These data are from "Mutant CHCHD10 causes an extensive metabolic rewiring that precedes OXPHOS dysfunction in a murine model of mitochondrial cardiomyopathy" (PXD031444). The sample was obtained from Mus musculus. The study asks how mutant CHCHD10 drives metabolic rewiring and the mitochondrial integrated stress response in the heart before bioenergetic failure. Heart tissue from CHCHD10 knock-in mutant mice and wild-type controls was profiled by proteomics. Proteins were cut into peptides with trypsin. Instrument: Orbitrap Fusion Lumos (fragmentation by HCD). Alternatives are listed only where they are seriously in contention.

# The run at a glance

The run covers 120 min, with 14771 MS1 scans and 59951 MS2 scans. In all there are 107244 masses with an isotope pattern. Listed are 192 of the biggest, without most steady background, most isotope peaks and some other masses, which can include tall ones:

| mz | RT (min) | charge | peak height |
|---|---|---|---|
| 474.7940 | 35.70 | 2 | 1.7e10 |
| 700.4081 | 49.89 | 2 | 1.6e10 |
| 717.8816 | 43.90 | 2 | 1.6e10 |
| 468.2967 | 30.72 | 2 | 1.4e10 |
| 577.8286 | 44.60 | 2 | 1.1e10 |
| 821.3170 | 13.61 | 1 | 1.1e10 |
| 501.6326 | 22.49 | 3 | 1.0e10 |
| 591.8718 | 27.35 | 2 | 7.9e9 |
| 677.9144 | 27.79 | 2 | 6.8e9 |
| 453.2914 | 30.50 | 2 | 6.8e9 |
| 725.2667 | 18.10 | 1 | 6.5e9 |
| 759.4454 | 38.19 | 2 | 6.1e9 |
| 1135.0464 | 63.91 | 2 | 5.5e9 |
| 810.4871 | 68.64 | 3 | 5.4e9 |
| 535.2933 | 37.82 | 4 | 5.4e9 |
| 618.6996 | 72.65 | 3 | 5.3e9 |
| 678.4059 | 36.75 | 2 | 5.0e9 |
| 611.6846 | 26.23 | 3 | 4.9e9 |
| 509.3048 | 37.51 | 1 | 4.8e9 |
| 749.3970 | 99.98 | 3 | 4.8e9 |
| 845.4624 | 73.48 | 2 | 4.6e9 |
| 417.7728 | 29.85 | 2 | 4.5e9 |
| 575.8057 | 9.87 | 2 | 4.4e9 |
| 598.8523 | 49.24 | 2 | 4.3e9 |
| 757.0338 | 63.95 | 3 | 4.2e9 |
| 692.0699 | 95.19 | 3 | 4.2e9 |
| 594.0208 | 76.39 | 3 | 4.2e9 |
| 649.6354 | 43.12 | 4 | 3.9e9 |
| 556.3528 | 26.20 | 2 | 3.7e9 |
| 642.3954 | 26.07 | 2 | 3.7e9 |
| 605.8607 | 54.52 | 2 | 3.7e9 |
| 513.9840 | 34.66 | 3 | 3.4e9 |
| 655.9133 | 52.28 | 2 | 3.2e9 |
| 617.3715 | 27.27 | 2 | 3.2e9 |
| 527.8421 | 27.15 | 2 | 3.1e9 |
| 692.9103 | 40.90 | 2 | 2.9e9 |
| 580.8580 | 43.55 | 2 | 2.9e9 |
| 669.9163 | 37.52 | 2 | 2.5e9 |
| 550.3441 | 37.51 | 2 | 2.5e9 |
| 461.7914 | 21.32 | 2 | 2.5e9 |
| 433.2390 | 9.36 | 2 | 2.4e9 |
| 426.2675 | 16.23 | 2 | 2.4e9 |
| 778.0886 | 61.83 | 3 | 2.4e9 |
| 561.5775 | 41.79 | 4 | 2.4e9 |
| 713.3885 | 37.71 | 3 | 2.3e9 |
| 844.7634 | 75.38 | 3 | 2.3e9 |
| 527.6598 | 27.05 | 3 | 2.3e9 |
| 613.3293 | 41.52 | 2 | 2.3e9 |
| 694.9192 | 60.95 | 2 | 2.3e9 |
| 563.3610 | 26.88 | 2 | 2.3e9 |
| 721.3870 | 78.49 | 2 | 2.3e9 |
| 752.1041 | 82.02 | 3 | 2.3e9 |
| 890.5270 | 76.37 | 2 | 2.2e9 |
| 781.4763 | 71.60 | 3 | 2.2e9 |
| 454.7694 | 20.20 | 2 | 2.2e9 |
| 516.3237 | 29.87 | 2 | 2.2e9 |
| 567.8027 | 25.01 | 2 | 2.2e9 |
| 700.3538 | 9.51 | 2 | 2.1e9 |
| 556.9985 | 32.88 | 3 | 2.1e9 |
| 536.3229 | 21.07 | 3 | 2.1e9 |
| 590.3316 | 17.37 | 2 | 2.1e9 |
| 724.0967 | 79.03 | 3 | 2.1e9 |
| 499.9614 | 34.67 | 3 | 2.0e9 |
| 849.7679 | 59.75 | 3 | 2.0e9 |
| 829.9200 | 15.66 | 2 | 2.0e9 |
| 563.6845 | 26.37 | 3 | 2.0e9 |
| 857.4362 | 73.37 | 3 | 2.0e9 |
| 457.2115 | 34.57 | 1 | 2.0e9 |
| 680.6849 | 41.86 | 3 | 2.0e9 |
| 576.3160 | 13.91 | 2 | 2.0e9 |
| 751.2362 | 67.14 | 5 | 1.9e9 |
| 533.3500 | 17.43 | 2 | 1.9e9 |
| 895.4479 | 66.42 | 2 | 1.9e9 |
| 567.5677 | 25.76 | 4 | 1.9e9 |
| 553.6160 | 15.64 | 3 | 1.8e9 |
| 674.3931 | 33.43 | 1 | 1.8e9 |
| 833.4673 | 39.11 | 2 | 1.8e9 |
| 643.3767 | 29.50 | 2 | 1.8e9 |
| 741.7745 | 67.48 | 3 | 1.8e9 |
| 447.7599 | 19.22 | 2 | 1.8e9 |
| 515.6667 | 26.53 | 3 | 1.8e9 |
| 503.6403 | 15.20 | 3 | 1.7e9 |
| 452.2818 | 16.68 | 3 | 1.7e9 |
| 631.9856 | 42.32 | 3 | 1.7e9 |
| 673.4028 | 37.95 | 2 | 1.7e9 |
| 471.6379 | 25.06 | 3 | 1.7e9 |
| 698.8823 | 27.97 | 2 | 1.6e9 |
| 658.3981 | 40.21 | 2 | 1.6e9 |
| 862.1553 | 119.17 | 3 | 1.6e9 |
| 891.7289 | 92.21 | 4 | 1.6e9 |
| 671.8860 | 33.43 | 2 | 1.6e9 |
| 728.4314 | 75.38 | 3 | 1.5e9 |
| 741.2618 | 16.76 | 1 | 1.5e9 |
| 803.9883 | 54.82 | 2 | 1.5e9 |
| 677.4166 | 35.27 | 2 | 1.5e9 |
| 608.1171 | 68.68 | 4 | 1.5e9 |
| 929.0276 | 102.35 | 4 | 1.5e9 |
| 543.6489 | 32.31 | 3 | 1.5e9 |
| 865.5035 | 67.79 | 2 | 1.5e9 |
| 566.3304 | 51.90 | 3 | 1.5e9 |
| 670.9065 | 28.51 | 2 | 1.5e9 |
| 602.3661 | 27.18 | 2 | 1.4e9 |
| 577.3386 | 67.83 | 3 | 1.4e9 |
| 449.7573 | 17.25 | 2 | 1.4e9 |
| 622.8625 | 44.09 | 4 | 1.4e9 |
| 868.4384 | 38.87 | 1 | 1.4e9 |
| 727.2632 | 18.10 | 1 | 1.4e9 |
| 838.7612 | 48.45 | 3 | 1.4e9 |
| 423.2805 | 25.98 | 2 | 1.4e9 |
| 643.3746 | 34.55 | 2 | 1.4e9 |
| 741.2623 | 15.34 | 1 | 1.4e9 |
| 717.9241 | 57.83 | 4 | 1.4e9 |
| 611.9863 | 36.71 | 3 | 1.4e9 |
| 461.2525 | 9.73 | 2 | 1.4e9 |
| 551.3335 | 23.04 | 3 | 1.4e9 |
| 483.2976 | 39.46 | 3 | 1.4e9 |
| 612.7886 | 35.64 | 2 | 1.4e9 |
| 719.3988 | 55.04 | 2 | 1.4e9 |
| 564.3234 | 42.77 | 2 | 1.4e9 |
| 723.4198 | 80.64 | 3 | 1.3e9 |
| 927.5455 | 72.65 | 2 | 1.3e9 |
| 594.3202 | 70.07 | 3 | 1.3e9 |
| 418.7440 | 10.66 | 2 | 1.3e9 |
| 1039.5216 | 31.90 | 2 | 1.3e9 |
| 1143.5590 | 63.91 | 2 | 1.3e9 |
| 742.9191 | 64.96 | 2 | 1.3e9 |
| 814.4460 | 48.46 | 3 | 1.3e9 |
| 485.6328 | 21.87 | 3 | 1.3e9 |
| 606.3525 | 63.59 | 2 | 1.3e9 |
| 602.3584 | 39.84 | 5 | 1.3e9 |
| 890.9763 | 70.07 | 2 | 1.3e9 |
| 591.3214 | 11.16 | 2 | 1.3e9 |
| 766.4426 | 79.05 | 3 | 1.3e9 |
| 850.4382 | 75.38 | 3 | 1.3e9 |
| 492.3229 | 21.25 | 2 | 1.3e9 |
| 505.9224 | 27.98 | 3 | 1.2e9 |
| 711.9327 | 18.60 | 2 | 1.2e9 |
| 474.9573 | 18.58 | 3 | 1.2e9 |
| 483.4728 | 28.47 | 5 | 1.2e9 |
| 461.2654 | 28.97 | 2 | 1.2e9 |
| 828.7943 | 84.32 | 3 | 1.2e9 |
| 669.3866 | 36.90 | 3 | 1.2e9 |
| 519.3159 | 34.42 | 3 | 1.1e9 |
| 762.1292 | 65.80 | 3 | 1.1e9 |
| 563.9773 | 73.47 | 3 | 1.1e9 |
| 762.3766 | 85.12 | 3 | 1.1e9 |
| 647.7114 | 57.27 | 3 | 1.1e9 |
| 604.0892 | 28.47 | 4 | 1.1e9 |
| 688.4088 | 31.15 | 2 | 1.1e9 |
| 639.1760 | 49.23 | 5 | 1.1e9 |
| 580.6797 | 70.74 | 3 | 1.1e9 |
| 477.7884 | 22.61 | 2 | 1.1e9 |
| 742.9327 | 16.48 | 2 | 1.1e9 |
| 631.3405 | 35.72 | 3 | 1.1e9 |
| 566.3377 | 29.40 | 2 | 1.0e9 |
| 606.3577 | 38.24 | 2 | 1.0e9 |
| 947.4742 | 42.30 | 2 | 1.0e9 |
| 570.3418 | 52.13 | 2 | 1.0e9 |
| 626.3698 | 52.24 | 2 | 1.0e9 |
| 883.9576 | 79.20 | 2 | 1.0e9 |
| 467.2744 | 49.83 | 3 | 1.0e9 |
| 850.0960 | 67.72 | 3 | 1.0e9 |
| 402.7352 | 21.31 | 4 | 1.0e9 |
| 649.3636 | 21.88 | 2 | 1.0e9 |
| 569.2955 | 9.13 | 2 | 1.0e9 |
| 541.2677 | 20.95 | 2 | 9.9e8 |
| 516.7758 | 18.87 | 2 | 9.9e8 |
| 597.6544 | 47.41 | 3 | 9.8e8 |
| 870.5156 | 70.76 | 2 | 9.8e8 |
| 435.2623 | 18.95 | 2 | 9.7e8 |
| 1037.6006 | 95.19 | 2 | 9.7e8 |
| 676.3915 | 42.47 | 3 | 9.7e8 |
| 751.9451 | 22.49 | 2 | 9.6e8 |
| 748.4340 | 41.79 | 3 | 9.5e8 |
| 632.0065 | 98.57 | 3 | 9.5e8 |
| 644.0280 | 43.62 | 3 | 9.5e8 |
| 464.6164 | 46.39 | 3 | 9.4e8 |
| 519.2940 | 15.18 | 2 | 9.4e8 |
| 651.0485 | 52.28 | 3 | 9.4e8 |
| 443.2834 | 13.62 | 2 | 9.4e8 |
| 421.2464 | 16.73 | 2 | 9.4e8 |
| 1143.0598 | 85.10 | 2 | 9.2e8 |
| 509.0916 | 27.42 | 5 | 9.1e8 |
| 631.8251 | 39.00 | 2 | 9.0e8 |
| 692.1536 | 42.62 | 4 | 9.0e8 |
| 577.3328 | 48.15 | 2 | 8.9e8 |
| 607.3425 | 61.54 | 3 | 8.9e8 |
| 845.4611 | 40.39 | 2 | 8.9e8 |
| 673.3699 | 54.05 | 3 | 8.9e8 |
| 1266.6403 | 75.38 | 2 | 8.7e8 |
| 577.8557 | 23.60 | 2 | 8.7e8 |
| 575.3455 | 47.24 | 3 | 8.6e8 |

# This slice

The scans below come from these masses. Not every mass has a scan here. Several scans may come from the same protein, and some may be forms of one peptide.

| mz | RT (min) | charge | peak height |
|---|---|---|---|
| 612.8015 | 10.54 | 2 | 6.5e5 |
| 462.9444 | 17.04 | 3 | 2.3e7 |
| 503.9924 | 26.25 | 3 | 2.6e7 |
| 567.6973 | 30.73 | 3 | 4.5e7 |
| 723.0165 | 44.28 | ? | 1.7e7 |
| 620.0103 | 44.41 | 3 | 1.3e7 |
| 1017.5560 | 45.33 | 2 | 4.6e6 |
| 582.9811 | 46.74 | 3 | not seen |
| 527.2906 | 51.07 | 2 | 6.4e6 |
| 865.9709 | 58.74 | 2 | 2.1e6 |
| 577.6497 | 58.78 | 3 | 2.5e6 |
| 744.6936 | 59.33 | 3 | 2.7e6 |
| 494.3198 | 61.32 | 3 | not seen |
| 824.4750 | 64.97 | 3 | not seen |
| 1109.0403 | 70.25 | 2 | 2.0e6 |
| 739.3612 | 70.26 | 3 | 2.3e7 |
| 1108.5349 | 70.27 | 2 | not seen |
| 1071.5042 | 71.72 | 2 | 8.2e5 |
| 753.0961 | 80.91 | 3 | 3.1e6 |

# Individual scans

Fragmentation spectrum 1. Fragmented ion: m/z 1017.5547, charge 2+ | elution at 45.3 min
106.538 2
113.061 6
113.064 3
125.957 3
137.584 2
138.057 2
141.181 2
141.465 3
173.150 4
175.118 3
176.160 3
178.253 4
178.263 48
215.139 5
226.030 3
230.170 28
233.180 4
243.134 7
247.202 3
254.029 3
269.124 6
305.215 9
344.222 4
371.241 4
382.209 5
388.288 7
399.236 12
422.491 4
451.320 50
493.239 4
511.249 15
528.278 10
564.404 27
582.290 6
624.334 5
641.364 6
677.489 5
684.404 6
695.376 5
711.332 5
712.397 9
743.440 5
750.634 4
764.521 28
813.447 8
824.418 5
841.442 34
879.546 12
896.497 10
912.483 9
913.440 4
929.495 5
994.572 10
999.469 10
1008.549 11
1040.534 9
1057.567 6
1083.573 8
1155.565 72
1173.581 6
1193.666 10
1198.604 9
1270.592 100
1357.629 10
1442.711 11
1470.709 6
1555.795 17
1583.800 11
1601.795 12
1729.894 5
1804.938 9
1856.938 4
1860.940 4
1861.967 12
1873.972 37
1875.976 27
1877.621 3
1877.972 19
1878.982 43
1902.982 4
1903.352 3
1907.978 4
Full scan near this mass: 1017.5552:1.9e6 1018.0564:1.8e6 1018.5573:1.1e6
Labelled peaks: 451.32 [y1+], 564.40 [y2+], 677.49 [y3+], 764.52 [y4+], 879.55 [y5+], 994.57 [y6+], 1193.67 [y8+], 896.50 [y13++], 243.13 [b2+], 399.24 [b3+], 528.28 [b4+], 641.36 [b5+], 712.40 [b6+], 841.44 [b7+], 912.48 [b8+], 1040.53 [b9+], 1155.57 [b10+], 1270.59 [b11+], 1357.63 [b12+], 1470.71 [b13+], 1583.80 [b14+], 382.21 [b3-NH3+], 511.25 [b4-NH3+], 624.33 [b5-NH3+], 695.38 [b6-NH3+], 824.42 [b7-NH3+], 215.14 [a2+], 371.24 [a3+], 684.40 [a6+], 813.45 [a7+], 1442.71 [a13+], 1555.80 [a14+], 1008.55 [precursor-H2O++], 305.22 [tag ion]
Leading candidate: IERELAEAQDDSILK[TMTpro]
Certainty: confident

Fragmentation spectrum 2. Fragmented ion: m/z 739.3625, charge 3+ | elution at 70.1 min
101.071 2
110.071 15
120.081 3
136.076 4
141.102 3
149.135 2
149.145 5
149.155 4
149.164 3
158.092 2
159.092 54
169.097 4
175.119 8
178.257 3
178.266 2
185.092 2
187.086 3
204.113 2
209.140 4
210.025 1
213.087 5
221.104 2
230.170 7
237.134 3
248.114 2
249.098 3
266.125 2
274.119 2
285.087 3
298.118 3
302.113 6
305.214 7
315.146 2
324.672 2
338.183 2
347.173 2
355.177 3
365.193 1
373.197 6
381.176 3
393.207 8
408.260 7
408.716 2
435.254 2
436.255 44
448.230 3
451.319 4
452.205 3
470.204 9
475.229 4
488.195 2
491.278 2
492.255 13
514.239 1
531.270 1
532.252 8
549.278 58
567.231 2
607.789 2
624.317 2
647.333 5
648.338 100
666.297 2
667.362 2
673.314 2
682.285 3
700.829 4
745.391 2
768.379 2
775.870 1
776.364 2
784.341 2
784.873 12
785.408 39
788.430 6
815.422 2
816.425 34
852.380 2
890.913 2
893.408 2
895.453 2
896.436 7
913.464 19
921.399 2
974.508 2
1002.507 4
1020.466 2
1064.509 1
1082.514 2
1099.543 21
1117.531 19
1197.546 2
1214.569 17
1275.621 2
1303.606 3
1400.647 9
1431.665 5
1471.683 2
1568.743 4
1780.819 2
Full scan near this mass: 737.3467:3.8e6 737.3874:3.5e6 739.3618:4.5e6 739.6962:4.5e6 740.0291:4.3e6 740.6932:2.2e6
Labelled peaks: 175.12 [y1+], 338.18 [y2+], 492.26 [y4+], 549.28 [y5+], 785.41 [y7+], 393.21 [y7++], 913.46 [y8+], 1099.54 [y9+], 1214.57 [y10+], 607.79 [y10++], 1400.65 [y11+], 700.83 [y11++], 1471.68 [y12+], 1780.82 [y15+], 890.91 [y15++], 436.26 [b1+], 648.34 [b3+], 745.39 [b4+], 816.43 [b5+], 1002.51 [b6+], 1117.53 [b7+], 1303.61 [b8+], 1431.67 [b9+], 1568.74 [b10+], 784.87 [b10++], 158.09 [y1-NH3+], 475.23 [y4-NH3+], 532.25 [y5-NH3+], 768.38 [y7-NH3+], 896.44 [y8-NH3+], 1082.51 [y9-NH3+], 1197.55 [y10-NH3+], 775.87 [b10-H2O++], 776.36 [b10-NH3++], 408.26 [a1+], 788.43 [a5+], 974.51 [a6+], 1275.62 [a8+], 141.10 [internal PA-CO], 169.10 [internal PA], 185.09 [internal PD-CO], 209.14 [internal HV-CO], 213.09 [internal PD], 237.13 [internal HV], 266.13 [internal QH], 274.12 [internal WD-CO], 302.11 [internal WD], 315.15 [internal WQ], 355.18 [internal PAW], 365.19 [internal QHV], 381.18 [internal PDPA], 452.21 [internal WQH], 470.20 [internal DPAW], 488.20 [internal WDW], 567.23 [internal DWQH], 682.29 [internal PDPAWD], 784.34 [internal PAWDWQ], 101.07 [Imm-Q], 110.07 [Imm-H], 136.08 [Imm-Y], 159.09 [Imm-W], 305.21 [tag ion]
Leading candidate: [TMTpro]-MPDPAWDWQHVGPGYR
Certainty: confident

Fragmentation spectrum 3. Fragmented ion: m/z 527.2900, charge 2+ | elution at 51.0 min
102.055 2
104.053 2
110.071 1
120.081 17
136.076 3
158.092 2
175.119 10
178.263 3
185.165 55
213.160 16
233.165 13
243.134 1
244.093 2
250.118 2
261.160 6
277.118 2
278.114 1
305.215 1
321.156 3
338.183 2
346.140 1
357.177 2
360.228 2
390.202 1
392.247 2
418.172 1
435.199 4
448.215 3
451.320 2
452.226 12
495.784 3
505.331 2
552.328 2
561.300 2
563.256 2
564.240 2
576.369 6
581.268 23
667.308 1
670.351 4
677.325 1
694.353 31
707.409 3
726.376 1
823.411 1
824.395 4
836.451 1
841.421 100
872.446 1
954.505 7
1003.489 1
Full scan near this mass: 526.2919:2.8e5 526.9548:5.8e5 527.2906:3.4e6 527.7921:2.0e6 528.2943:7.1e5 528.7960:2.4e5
Labelled peaks: none made
Leading candidate: unidentified

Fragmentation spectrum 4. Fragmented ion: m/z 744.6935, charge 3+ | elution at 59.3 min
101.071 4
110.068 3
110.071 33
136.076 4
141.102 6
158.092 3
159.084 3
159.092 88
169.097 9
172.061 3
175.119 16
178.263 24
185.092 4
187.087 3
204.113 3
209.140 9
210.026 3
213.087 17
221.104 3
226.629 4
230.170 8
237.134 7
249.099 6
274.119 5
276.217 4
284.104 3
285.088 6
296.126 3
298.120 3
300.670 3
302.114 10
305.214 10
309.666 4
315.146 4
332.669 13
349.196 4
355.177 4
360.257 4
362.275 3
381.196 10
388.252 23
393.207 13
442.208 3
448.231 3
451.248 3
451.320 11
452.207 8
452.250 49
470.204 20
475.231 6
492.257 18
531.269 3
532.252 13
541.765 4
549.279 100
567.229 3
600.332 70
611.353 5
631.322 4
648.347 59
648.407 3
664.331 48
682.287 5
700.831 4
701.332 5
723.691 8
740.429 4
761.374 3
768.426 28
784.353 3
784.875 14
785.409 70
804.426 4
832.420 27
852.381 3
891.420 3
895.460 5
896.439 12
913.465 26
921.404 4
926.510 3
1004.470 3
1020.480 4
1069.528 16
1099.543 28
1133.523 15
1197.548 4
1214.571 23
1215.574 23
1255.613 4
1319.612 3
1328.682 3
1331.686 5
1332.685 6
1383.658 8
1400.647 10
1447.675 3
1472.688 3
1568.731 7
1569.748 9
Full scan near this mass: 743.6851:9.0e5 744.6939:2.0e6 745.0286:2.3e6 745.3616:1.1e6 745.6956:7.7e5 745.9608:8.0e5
Against scan 2, the neutral mass is about 15.99 Da heavier. The peaks in common include that scan's y5+, y7+, y7++, y8+, y9+, y10+, y11+ and y11++. Moved by the same mass: that scan's b1+ to 452.25, b3+ to 664.33, b5+ to 832.42, b7+ to 1133.52, b8+ to 1319.61.
Labelled peaks: 175.12 [y1+], 492.26 [y4+], 549.28 [y5+], 648.35 [y6+], 785.41 [y7+], 393.21 [y7++], 913.47 [y8+], 1099.54 [y9+], 1214.57 [y10+], 1400.65 [y11+], 700.83 [y11++], 1568.73 [y13+], 784.88 [y13++], 452.25 [b1+], 664.33 [b3+], 832.42 [b5+], 1133.52 [b7+], 1319.61 [b8+], 1447.68 [b9+], 158.09 [y1-NH3+], 475.23 [y4-NH3+], 532.25 [y5-NH3+], 631.32 [y6-NH3+], 896.44 [y8-NH3+], 541.77 [y9-NH3++], 1197.55 [y10-NH3+], 600.33 [b3-CH4SO+], 768.43 [b5-CH4SO+], 1069.53 [b7-CH4SO+], 1255.61 [b8-CH4SO+], 784.35 [b10-NH3++], 1020.48 [b15-H2O++], 804.43 [a5+], 141.10 [internal PA-CO], 169.10 [internal PA], 185.09 [internal PD-CO], 209.14 [internal HV-CO], 213.09 [internal PD], 237.13 [internal HV], 274.12 [internal WD-CO], 302.11 [internal WD], 315.15 [internal WQ], 355.18 [internal PAW], 452.21 [internal WQH], 470.20 [internal DPAW], 567.23 [internal DWQH], 682.29 [internal PDPAWD], 101.07 [Imm-Q], 110.07 [Imm-H], 136.08 [Imm-Y], 159.09 [Imm-W], 305.21 [tag ion], 701.33 [y11++ iso1], 1215.57 [y10+ iso1]
Leading candidate: [TMTpro]-M[Oxidation]PDPAWDWQHVGPGYR
Certainty: confident

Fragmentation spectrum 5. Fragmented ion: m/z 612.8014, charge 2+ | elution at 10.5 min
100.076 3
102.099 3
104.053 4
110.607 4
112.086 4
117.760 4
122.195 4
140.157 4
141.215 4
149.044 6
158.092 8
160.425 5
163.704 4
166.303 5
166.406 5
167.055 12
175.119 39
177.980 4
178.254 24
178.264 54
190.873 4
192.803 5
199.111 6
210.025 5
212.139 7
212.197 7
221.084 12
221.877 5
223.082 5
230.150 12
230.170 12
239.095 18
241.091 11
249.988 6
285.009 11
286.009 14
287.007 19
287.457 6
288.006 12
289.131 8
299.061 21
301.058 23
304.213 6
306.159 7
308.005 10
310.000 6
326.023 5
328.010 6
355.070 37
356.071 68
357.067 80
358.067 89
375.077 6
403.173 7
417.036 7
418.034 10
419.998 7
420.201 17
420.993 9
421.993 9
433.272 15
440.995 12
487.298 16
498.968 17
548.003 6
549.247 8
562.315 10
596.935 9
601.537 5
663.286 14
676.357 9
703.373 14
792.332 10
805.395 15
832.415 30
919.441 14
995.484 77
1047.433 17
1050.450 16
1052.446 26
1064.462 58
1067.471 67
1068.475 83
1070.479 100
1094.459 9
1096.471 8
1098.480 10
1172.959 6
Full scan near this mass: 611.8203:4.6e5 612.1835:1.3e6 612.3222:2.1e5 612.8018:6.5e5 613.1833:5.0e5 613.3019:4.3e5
Labelled peaks: 175.12 [y1+], 306.16 [y2+], 420.20 [y3+], 549.25 [y4+], 663.29 [y5+], 792.33 [y6+], 433.27 [b1+], 562.32 [b2+], 676.36 [b3+], 805.40 [b4+], 919.44 [b5+], 158.09 [y1-NH3+], 289.13 [y2-NH3+], 403.17 [y3-NH3+], 104.05 [Imm-M], 112.09 [Imm-R-NH3]
Leading candidate: [TMTpro]-QENENMR
Certainty: probable

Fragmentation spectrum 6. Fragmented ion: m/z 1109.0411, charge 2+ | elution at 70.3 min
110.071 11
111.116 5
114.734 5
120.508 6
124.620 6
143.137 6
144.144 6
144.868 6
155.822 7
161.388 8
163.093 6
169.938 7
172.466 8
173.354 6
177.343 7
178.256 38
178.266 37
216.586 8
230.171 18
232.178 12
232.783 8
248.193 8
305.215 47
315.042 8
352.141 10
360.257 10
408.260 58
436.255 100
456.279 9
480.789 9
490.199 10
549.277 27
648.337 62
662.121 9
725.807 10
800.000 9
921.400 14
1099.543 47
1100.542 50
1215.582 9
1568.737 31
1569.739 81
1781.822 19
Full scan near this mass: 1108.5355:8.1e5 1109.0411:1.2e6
Labelled peaks: 549.28 [y5+], 1099.54 [y9+], 436.26 [b1+], 648.34 [b3+], 1568.74 [b10+], 408.26 [a1+], 110.07 [Imm-H], 305.22 [tag ion], 1100.54 [y9+ iso1], 1569.74 [b10+ iso1]
Leading candidate: [TMTpro]-MPDPAWDWQHVGPGYR picked at isotope +1
Certainty: possible

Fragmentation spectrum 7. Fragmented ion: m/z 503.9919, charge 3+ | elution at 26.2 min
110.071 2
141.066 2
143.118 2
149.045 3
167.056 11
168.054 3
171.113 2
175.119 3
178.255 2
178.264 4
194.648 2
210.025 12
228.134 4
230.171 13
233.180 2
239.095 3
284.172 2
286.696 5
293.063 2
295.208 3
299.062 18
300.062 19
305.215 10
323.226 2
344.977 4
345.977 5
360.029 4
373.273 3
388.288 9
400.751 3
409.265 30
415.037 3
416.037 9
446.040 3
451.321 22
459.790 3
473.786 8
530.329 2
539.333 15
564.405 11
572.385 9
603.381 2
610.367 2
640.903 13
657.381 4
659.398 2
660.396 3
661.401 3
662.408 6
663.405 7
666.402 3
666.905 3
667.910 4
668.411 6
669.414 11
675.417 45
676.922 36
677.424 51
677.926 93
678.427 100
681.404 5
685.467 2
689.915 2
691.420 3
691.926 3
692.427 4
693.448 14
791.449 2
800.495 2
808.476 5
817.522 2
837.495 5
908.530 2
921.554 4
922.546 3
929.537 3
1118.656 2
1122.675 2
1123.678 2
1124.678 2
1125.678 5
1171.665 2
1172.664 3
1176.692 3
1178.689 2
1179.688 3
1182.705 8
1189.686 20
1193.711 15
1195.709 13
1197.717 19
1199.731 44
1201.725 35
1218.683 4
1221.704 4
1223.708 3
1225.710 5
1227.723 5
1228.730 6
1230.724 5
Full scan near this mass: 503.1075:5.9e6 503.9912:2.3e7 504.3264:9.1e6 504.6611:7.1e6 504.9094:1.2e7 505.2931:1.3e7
Labelled peaks: 451.32 [y1+], 564.41 [y2+], 693.45 [y3+], 808.48 [y4+], 921.55 [y5+], 539.33 [y6++], 295.21 [b2++], 817.52 [b4+], 409.27 [b4++], 473.79 [b5++], 530.33 [b6++], 791.45 [y4-NH3+], 572.39 [b2-NH3+], 286.70 [b2-NH3++], 685.47 [b3-NH3+], 800.50 [b4-NH3+], 400.75 [b4-NH3++], 929.54 [b5-NH3+], 305.22 [tag ion]
Leading candidate: [TMTpro]-KRLDELK[TMTpro]
Certainty: probable

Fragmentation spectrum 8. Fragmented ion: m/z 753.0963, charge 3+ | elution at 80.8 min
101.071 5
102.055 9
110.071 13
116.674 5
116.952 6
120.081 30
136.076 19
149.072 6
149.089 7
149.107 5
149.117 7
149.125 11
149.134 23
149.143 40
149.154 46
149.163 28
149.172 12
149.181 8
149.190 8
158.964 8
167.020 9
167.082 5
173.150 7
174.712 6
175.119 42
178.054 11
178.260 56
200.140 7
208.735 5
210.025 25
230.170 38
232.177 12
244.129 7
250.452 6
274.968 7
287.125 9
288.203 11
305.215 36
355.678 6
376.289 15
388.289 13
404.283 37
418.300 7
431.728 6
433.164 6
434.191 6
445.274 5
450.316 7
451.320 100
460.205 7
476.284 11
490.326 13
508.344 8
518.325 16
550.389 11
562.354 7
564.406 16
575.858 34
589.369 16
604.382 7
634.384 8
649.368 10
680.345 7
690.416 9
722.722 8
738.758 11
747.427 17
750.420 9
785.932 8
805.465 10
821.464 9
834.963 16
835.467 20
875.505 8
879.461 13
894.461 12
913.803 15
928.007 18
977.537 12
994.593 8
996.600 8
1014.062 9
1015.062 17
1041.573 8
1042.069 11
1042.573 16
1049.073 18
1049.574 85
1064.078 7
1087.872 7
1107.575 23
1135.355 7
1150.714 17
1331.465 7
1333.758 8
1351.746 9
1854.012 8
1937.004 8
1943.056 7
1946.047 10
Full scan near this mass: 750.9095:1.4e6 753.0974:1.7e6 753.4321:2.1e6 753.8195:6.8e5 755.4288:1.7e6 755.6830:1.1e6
Labelled peaks: 175.12 [y1+], 288.20 [y2+], 476.28 [y4+], 589.37 [y5+], 1150.71 [y7+], 575.86 [y7++], 1854.01 [y13+], 404.28 [b1+], 518.33 [b2+], 649.37 [b3+], 750.42 [b4+], 879.46 [b5+], 1107.58 [b7+], 834.96 [b9++], 1042.07 [b13++], 376.29 [a1+], 490.33 [a2+], 747.43 [precursor-NH3+++], 102.06 [Imm-E], 305.22 [tag ion], 835.47 [b9++ iso1], 1042.57 [b13++ iso1]
Leading candidate: [TMTpro]-VNMTELDK[TMTpro]EISTLR
Certainty: confident

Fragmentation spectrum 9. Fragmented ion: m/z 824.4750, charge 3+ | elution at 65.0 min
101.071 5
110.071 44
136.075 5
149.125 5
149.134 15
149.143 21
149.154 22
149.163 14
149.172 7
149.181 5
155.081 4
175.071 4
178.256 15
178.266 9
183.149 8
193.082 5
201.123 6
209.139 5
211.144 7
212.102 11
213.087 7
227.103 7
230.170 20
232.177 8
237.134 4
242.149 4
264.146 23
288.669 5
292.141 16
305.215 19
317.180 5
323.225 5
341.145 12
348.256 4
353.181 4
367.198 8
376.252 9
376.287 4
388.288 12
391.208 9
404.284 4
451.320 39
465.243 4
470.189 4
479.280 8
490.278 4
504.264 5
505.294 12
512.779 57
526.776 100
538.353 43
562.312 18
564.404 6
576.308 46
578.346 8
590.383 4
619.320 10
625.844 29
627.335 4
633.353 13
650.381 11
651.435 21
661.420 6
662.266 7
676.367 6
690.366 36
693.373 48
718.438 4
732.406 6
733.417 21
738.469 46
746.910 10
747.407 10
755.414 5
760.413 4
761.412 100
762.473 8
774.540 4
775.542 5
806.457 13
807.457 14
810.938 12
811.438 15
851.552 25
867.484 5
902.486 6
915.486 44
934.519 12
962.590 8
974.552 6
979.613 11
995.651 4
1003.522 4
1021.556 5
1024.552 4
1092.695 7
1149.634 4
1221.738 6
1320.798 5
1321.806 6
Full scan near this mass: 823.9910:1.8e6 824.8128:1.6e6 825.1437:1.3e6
Labelled peaks: 451.32 [y1+], 538.35 [y2+], 651.44 [y3+], 738.47 [y4+], 851.55 [y5+], 979.61 [y6+], 1092.70 [y7+], 1221.74 [y8+], 1320.80 [y9+], 376.25 [b1+], 505.29 [b2+], 633.35 [b4+], 761.41 [b5+], 915.49 [b7+], 526.78 [b8++], 576.31 [b9++], 625.84 [b10++], 690.37 [b11++], 746.91 [b12++], 810.94 [b13++], 867.48 [b14++], 962.59 [y6-NH3+], 902.49 [b15-NH3++], 348.26 [a1+], 733.42 [a5+], 155.08 [internal PG], 201.12 [internal LS], 209.14 [internal HV-CO], 237.13 [internal HV], 242.15 [internal LQ], 292.14 [internal PGH], 391.21 [internal PGHV], 465.24 [internal HVVE], 490.28 [internal PGHVV], 619.32 [internal PGHVVE], 101.07 [Imm-Q], 110.07 [Imm-H], 305.22 [tag ion], 747.41 [b12++ iso1], 811.44 [b13++ iso1], 1321.81 [y9+ iso1]
Leading candidate: [TMTpro]-AEAGQPGHVVELQLSLSK[TMTpro]
Certainty: confident

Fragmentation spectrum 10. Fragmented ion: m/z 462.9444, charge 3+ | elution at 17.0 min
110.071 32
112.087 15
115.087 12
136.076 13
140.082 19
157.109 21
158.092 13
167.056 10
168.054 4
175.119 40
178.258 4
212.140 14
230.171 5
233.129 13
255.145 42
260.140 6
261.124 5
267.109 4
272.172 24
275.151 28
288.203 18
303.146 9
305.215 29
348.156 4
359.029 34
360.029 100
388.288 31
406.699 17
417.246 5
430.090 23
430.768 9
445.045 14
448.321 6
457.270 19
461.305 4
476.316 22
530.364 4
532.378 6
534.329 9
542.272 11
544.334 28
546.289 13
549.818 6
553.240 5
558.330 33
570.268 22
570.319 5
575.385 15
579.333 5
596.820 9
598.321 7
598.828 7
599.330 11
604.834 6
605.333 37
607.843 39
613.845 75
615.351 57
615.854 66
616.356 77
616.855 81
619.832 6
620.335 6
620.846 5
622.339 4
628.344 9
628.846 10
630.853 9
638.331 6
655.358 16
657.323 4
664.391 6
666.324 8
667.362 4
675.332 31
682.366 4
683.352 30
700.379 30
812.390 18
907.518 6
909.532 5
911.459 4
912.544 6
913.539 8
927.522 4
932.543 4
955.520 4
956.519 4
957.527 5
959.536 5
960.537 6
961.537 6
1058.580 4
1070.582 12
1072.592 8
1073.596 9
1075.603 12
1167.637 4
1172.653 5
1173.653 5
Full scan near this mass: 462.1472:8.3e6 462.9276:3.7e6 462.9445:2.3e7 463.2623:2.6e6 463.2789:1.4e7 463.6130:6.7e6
Labelled peaks: 175.12 [y1+], 272.17 [y2+], 534.33 [y6++], 570.27 [b4+], 683.35 [b5+], 558.33 [b6++], 157.11 [y1-H2O+], 158.09 [y1-NH3+], 255.15 [y2-NH3+], 303.15 [b2-NH3+], 553.24 [b4-NH3+], 666.32 [b5-NH3+], 549.82 [b6-NH3++], 542.27 [a4+], 655.36 [a5+], 457.27 [precursor-NH3+++], 112.09 [Imm-R-NH3], 136.08 [Imm-Y], 305.22 [tag ion]
Leading candidate: RYSYLK[TMTpro]PR
Certainty: confident

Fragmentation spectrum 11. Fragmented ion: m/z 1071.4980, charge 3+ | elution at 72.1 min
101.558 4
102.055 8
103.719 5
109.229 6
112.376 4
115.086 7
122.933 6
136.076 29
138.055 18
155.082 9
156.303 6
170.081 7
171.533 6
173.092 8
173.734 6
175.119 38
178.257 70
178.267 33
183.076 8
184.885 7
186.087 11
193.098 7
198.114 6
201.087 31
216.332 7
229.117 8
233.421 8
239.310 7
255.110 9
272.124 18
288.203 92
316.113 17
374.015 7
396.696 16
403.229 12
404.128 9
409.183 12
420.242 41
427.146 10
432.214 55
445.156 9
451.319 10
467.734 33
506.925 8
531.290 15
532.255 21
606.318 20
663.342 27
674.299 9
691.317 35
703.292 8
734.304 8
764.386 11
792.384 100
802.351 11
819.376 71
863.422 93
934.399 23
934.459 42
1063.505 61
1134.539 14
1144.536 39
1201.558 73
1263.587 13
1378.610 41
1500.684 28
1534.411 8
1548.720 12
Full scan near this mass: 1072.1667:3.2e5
Labelled peaks: 175.12 [y1+], 288.20 [y2+], 403.23 [y3+], 531.29 [y4+], 691.32 [y5+], 819.38 [y6+], 934.40 [y7+], 1144.54 [y9+], 1201.56 [y10+], 1500.68 [y14+], 420.24 [b1+], 606.32 [b2+], 663.34 [b3+], 792.38 [b4+], 863.42 [b5+], 934.46 [b6+], 1063.51 [b7+], 1134.54 [b8+], 1263.59 [b9+], 1378.61 [b10+], 1548.72 [b12+], 674.30 [y5-NH3+], 802.35 [y6-NH3+], 764.39 [a4+], 155.08 [internal GP], 173.09 [internal EA-CO], 183.08 [internal EA-H2O], 186.09 [internal GQ], 201.09 [internal EA], 229.12 [internal DL], 272.12 [internal EAA], 316.11 [internal AED], 445.16 [internal EAED], 102.06 [Imm-E], 136.08 [Imm-Y]
Leading candidate: [TMTpro]-DWGEAAEAEDLGYGGGQGPLDQC[Carbamidomethyl]QDLR picked at isotope +1
Certainty: confident

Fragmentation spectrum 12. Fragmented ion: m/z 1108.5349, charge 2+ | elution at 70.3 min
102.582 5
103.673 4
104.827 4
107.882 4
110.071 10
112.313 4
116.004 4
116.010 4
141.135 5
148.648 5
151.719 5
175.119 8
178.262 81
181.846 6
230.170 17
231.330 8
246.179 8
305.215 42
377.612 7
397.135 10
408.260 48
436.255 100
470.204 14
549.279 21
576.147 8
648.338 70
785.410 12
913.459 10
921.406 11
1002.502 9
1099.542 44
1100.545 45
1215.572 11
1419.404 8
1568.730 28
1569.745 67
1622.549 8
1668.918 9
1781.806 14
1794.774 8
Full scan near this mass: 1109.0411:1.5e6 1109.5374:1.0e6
Same neutral mass as scan 2, in a different charge state and at about the same time. Recurring here: that scan's b3+, b6+, b10+, y1+, y5+, y7+, y8+ and y9+.
Labelled peaks: 175.12 [y1+], 549.28 [y5+], 785.41 [y7+], 913.46 [y8+], 1099.54 [y9+], 436.26 [b1+], 648.34 [b3+], 1002.50 [b6+], 1568.73 [b10+], 408.26 [a1+], 470.20 [internal DPAW], 110.07 [Imm-H], 305.22 [tag ion], 1100.55 [y9+ iso1]
Leading candidate: [TMTpro]-MPDPAWDWQHVGPGYR
Certainty: confident

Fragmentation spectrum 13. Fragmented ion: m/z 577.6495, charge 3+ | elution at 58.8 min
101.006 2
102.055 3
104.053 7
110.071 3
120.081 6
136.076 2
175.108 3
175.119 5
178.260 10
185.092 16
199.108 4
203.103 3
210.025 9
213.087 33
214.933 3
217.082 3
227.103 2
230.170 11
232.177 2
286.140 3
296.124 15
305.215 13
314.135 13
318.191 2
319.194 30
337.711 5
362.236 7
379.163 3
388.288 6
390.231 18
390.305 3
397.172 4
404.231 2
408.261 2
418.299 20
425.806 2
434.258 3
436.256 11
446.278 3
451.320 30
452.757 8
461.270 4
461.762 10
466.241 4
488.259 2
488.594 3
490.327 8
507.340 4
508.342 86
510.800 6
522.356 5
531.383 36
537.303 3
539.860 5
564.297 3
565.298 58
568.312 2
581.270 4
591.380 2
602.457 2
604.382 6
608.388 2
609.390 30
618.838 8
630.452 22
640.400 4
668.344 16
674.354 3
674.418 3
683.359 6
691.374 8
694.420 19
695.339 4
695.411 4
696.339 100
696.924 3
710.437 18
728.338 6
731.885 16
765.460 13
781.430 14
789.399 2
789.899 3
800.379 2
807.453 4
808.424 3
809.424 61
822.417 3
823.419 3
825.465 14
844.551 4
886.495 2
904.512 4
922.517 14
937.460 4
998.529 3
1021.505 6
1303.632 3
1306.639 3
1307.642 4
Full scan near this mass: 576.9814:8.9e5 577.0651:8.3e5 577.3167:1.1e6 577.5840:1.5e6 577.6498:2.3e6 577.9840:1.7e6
Labelled peaks: 451.32 [y1+], 508.34 [y2+], 609.39 [y3+], 710.44 [y4+], 825.47 [y5+], 922.52 [y6+], 461.76 [y6++], 436.26 [b1+], 565.30 [b2+], 696.34 [b3+], 809.42 [b4+], 1021.51 [b6+], 591.38 [y3-H2O+], 807.45 [y5-H2O+], 404.23 [y5-H2O++], 904.51 [y6-H2O+], 452.76 [y6-H2O++], 408.26 [a1+], 537.30 [a2+], 668.34 [a3+], 781.43 [a4+], 175.11 [internal TT-CO], 185.09 [internal PD-CO], 203.10 [internal TT], 213.09 [internal PD], 217.08 [internal DT], 296.12 [internal PDT-H2O], 314.14 [internal PDT], 102.06 [Imm-E], 104.05 [Imm-M], 305.22 [tag ion]
Leading candidate: [TMTpro]-MEMLPDTTGK[TMTpro]
Certainty: confident

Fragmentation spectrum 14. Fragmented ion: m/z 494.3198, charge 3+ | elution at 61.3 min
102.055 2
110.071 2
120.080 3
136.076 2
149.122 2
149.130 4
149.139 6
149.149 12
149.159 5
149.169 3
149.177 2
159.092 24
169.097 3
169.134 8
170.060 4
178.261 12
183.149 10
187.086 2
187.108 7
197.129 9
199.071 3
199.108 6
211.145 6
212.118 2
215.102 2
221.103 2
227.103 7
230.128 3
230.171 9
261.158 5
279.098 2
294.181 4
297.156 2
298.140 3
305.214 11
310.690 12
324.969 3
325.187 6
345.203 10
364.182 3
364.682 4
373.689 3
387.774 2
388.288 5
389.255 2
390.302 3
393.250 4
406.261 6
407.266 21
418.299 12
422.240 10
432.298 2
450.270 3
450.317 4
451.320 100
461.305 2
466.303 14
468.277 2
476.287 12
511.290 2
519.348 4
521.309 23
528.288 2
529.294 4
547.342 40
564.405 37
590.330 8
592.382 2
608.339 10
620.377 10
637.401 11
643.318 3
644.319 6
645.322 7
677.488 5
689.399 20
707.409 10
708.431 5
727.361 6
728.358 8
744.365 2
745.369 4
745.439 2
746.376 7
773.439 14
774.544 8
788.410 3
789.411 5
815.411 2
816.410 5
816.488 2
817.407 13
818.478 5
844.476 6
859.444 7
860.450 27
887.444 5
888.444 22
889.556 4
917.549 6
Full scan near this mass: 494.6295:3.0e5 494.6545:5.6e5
Labelled peaks: 451.32 [y1+], 564.41 [y2+], 677.49 [y3+], 774.54 [y4+], 387.77 [y4++], 197.13 [b2+], 294.18 [b3+], 393.25 [b4+], 521.31 [b5+], 620.38 [b6+], 707.41 [b7+], 917.55 [b9+], 689.40 [b7-H2O+], 169.13 [a2+], 592.38 [a6+], 889.56 [a9+], 325.19 [internal PVQ], 422.24 [internal PPVQ], 511.29 [internal PVQVS], 608.34 [internal PPVQVS], 305.21 [tag ion]
Leading candidate: VPPVQVSPLIK[TMTpro]
Certainty: confident

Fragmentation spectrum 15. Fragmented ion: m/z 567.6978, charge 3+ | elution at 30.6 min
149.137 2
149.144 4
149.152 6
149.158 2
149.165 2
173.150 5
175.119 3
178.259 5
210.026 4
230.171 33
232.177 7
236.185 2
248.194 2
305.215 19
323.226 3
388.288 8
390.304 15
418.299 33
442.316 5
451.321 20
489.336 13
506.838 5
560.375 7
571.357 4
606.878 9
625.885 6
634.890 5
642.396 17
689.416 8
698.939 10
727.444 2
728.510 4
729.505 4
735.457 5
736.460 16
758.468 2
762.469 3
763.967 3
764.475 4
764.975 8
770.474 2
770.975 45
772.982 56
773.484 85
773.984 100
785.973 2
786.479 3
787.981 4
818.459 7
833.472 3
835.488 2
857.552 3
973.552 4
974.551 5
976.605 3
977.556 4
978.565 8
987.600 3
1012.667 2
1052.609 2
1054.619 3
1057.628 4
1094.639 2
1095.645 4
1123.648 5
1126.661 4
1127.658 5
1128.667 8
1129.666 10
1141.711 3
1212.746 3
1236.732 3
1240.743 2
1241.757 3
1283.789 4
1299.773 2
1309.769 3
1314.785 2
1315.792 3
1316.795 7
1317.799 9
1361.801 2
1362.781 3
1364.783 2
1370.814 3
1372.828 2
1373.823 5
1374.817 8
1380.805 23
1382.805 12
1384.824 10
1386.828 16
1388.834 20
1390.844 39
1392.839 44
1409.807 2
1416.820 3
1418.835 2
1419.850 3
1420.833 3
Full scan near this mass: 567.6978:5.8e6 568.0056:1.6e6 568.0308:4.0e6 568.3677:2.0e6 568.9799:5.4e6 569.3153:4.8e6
Labelled peaks: 451.32 [y1+], 442.32 [y2++], 1012.67 [y3+], 506.84 [y3++], 1141.71 [y4+], 571.36 [y4++], 1212.75 [y5+], 606.88 [y5++], 1283.79 [y6+], 642.40 [y6++], 418.30 [b1+], 489.34 [b2+], 560.38 [b3+], 689.42 [b4+], 818.46 [b5+], 625.89 [b6++], 390.30 [a1+], 305.22 [tag ion]
Leading candidate: [TMTpro]-IAAEEK[TMTpro]K[TMTpro]
Certainty: confident

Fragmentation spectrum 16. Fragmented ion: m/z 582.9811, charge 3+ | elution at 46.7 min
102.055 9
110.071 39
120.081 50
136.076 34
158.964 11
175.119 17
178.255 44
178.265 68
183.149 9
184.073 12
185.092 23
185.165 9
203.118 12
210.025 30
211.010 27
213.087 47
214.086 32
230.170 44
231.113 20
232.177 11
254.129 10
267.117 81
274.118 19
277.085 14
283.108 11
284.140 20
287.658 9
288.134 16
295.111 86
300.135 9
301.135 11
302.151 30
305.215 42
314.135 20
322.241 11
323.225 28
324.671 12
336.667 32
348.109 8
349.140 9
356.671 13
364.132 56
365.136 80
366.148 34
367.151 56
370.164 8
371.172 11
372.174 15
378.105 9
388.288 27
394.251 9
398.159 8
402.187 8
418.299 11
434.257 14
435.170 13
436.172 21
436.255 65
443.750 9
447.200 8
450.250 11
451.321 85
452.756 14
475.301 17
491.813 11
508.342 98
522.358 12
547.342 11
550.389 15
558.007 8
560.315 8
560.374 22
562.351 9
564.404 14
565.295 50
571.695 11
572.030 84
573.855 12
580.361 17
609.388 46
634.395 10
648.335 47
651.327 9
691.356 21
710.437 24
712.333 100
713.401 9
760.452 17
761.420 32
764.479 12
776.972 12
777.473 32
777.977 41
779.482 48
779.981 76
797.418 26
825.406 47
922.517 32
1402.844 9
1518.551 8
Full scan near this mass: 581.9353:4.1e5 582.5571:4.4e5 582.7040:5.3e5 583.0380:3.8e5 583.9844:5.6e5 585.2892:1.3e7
Against scan 13, this peptide measures about 15.99 Da heavier. The peaks in common include scan 13's b1+, b2+, y1+, y2+, y3+, y4+ and y6+. Shifted by that mass: that scan's b3+ to 712.33.
Labelled peaks: 451.32 [y1+], 508.34 [y2+], 609.39 [y3+], 710.44 [y4+], 922.52 [y6+], 436.26 [b1+], 565.30 [b2+], 712.33 [b3+], 452.76 [y6-H2O++], 648.34 [b3-CH4SO+], 761.42 [b4-CH4SO+], 314.14 [internal PDT], 102.06 [Imm-E], 305.22 [tag ion]
Leading candidate: [TMTpro]-MEM[Oxidation]LPDTTGK[TMTpro]
Certainty: confident

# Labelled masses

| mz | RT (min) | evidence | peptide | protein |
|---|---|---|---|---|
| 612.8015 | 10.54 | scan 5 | [TMTpro]-QENENMR | Daam1 |
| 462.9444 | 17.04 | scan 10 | RYSYLK[TMTpro]PR | Atp5me |
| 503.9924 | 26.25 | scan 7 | [TMTpro]-KRLDELK[TMTpro] | Atp5me |
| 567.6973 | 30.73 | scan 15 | [TMTpro]-IAAEEK[TMTpro]K[TMTpro] | Atp5me |
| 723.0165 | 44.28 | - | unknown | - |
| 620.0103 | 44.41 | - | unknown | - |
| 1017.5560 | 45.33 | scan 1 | IERELAEAQDDSILK[TMTpro] | Atp5me |
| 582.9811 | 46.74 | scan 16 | [TMTpro]-MEM[Oxidation]LPDTTGK[TMTpro] | Synpo2 |
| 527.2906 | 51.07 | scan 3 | unknown | - |
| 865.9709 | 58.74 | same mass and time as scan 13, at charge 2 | [TMTpro]-MEMLPDTTGK[TMTpro] | Synpo2 |
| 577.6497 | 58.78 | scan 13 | [TMTpro]-MEMLPDTTGK[TMTpro] | Synpo2 |
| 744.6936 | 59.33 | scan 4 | [TMTpro]-M[Oxidation]PDPAWDWQHVGPGYR | Nol3 |
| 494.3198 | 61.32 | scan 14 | VPPVQVSPLIK[TMTpro] | Atp5me |
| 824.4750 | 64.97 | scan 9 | [TMTpro]-AEAGQPGHVVELQLSLSK[TMTpro] | Synpo2 |
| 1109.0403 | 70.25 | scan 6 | [TMTpro]-MPDPAWDWQHVGPGYR picked at isotope +1 (uncertain) | Nol3, if the peptide is right |
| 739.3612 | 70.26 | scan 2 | [TMTpro]-MPDPAWDWQHVGPGYR | Nol3 |
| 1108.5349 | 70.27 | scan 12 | [TMTpro]-MPDPAWDWQHVGPGYR | Nol3 |
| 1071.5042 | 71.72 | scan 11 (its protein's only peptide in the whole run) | [TMTpro]-DWGEAAEAEDLGYGGGQGPLDQC[Carbamidomethyl]QDLR picked at isotope +1 | Fsd2 (rests on one peptide) |
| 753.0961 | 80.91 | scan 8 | [TMTpro]-VNMTELDK[TMTpro]EISTLR | Daam1 |

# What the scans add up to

- Scans 1, 7, 10, 14 and 15: 5 peptides of ATP synthase F(0) complex subunit e, mitochondrial (Atp5me, Q06185). These scans cover residues 2-12, 29-36, 43-55 and 57-71 of its 71 residues.
- Scans 5 and 8: 2 peptides of Disheveled-associated activator of morphogenesis 1 (Daam1, Q8BPM0). These scans cover residues 886-899 and 987-993 of its 1077 residues.
- Scans 9, 13 and 16: 2 peptides of Synaptopodin-2 (Synpo2, Q91YE8). These scans cover residues 182-199 and 474-483 of its 1087 residues.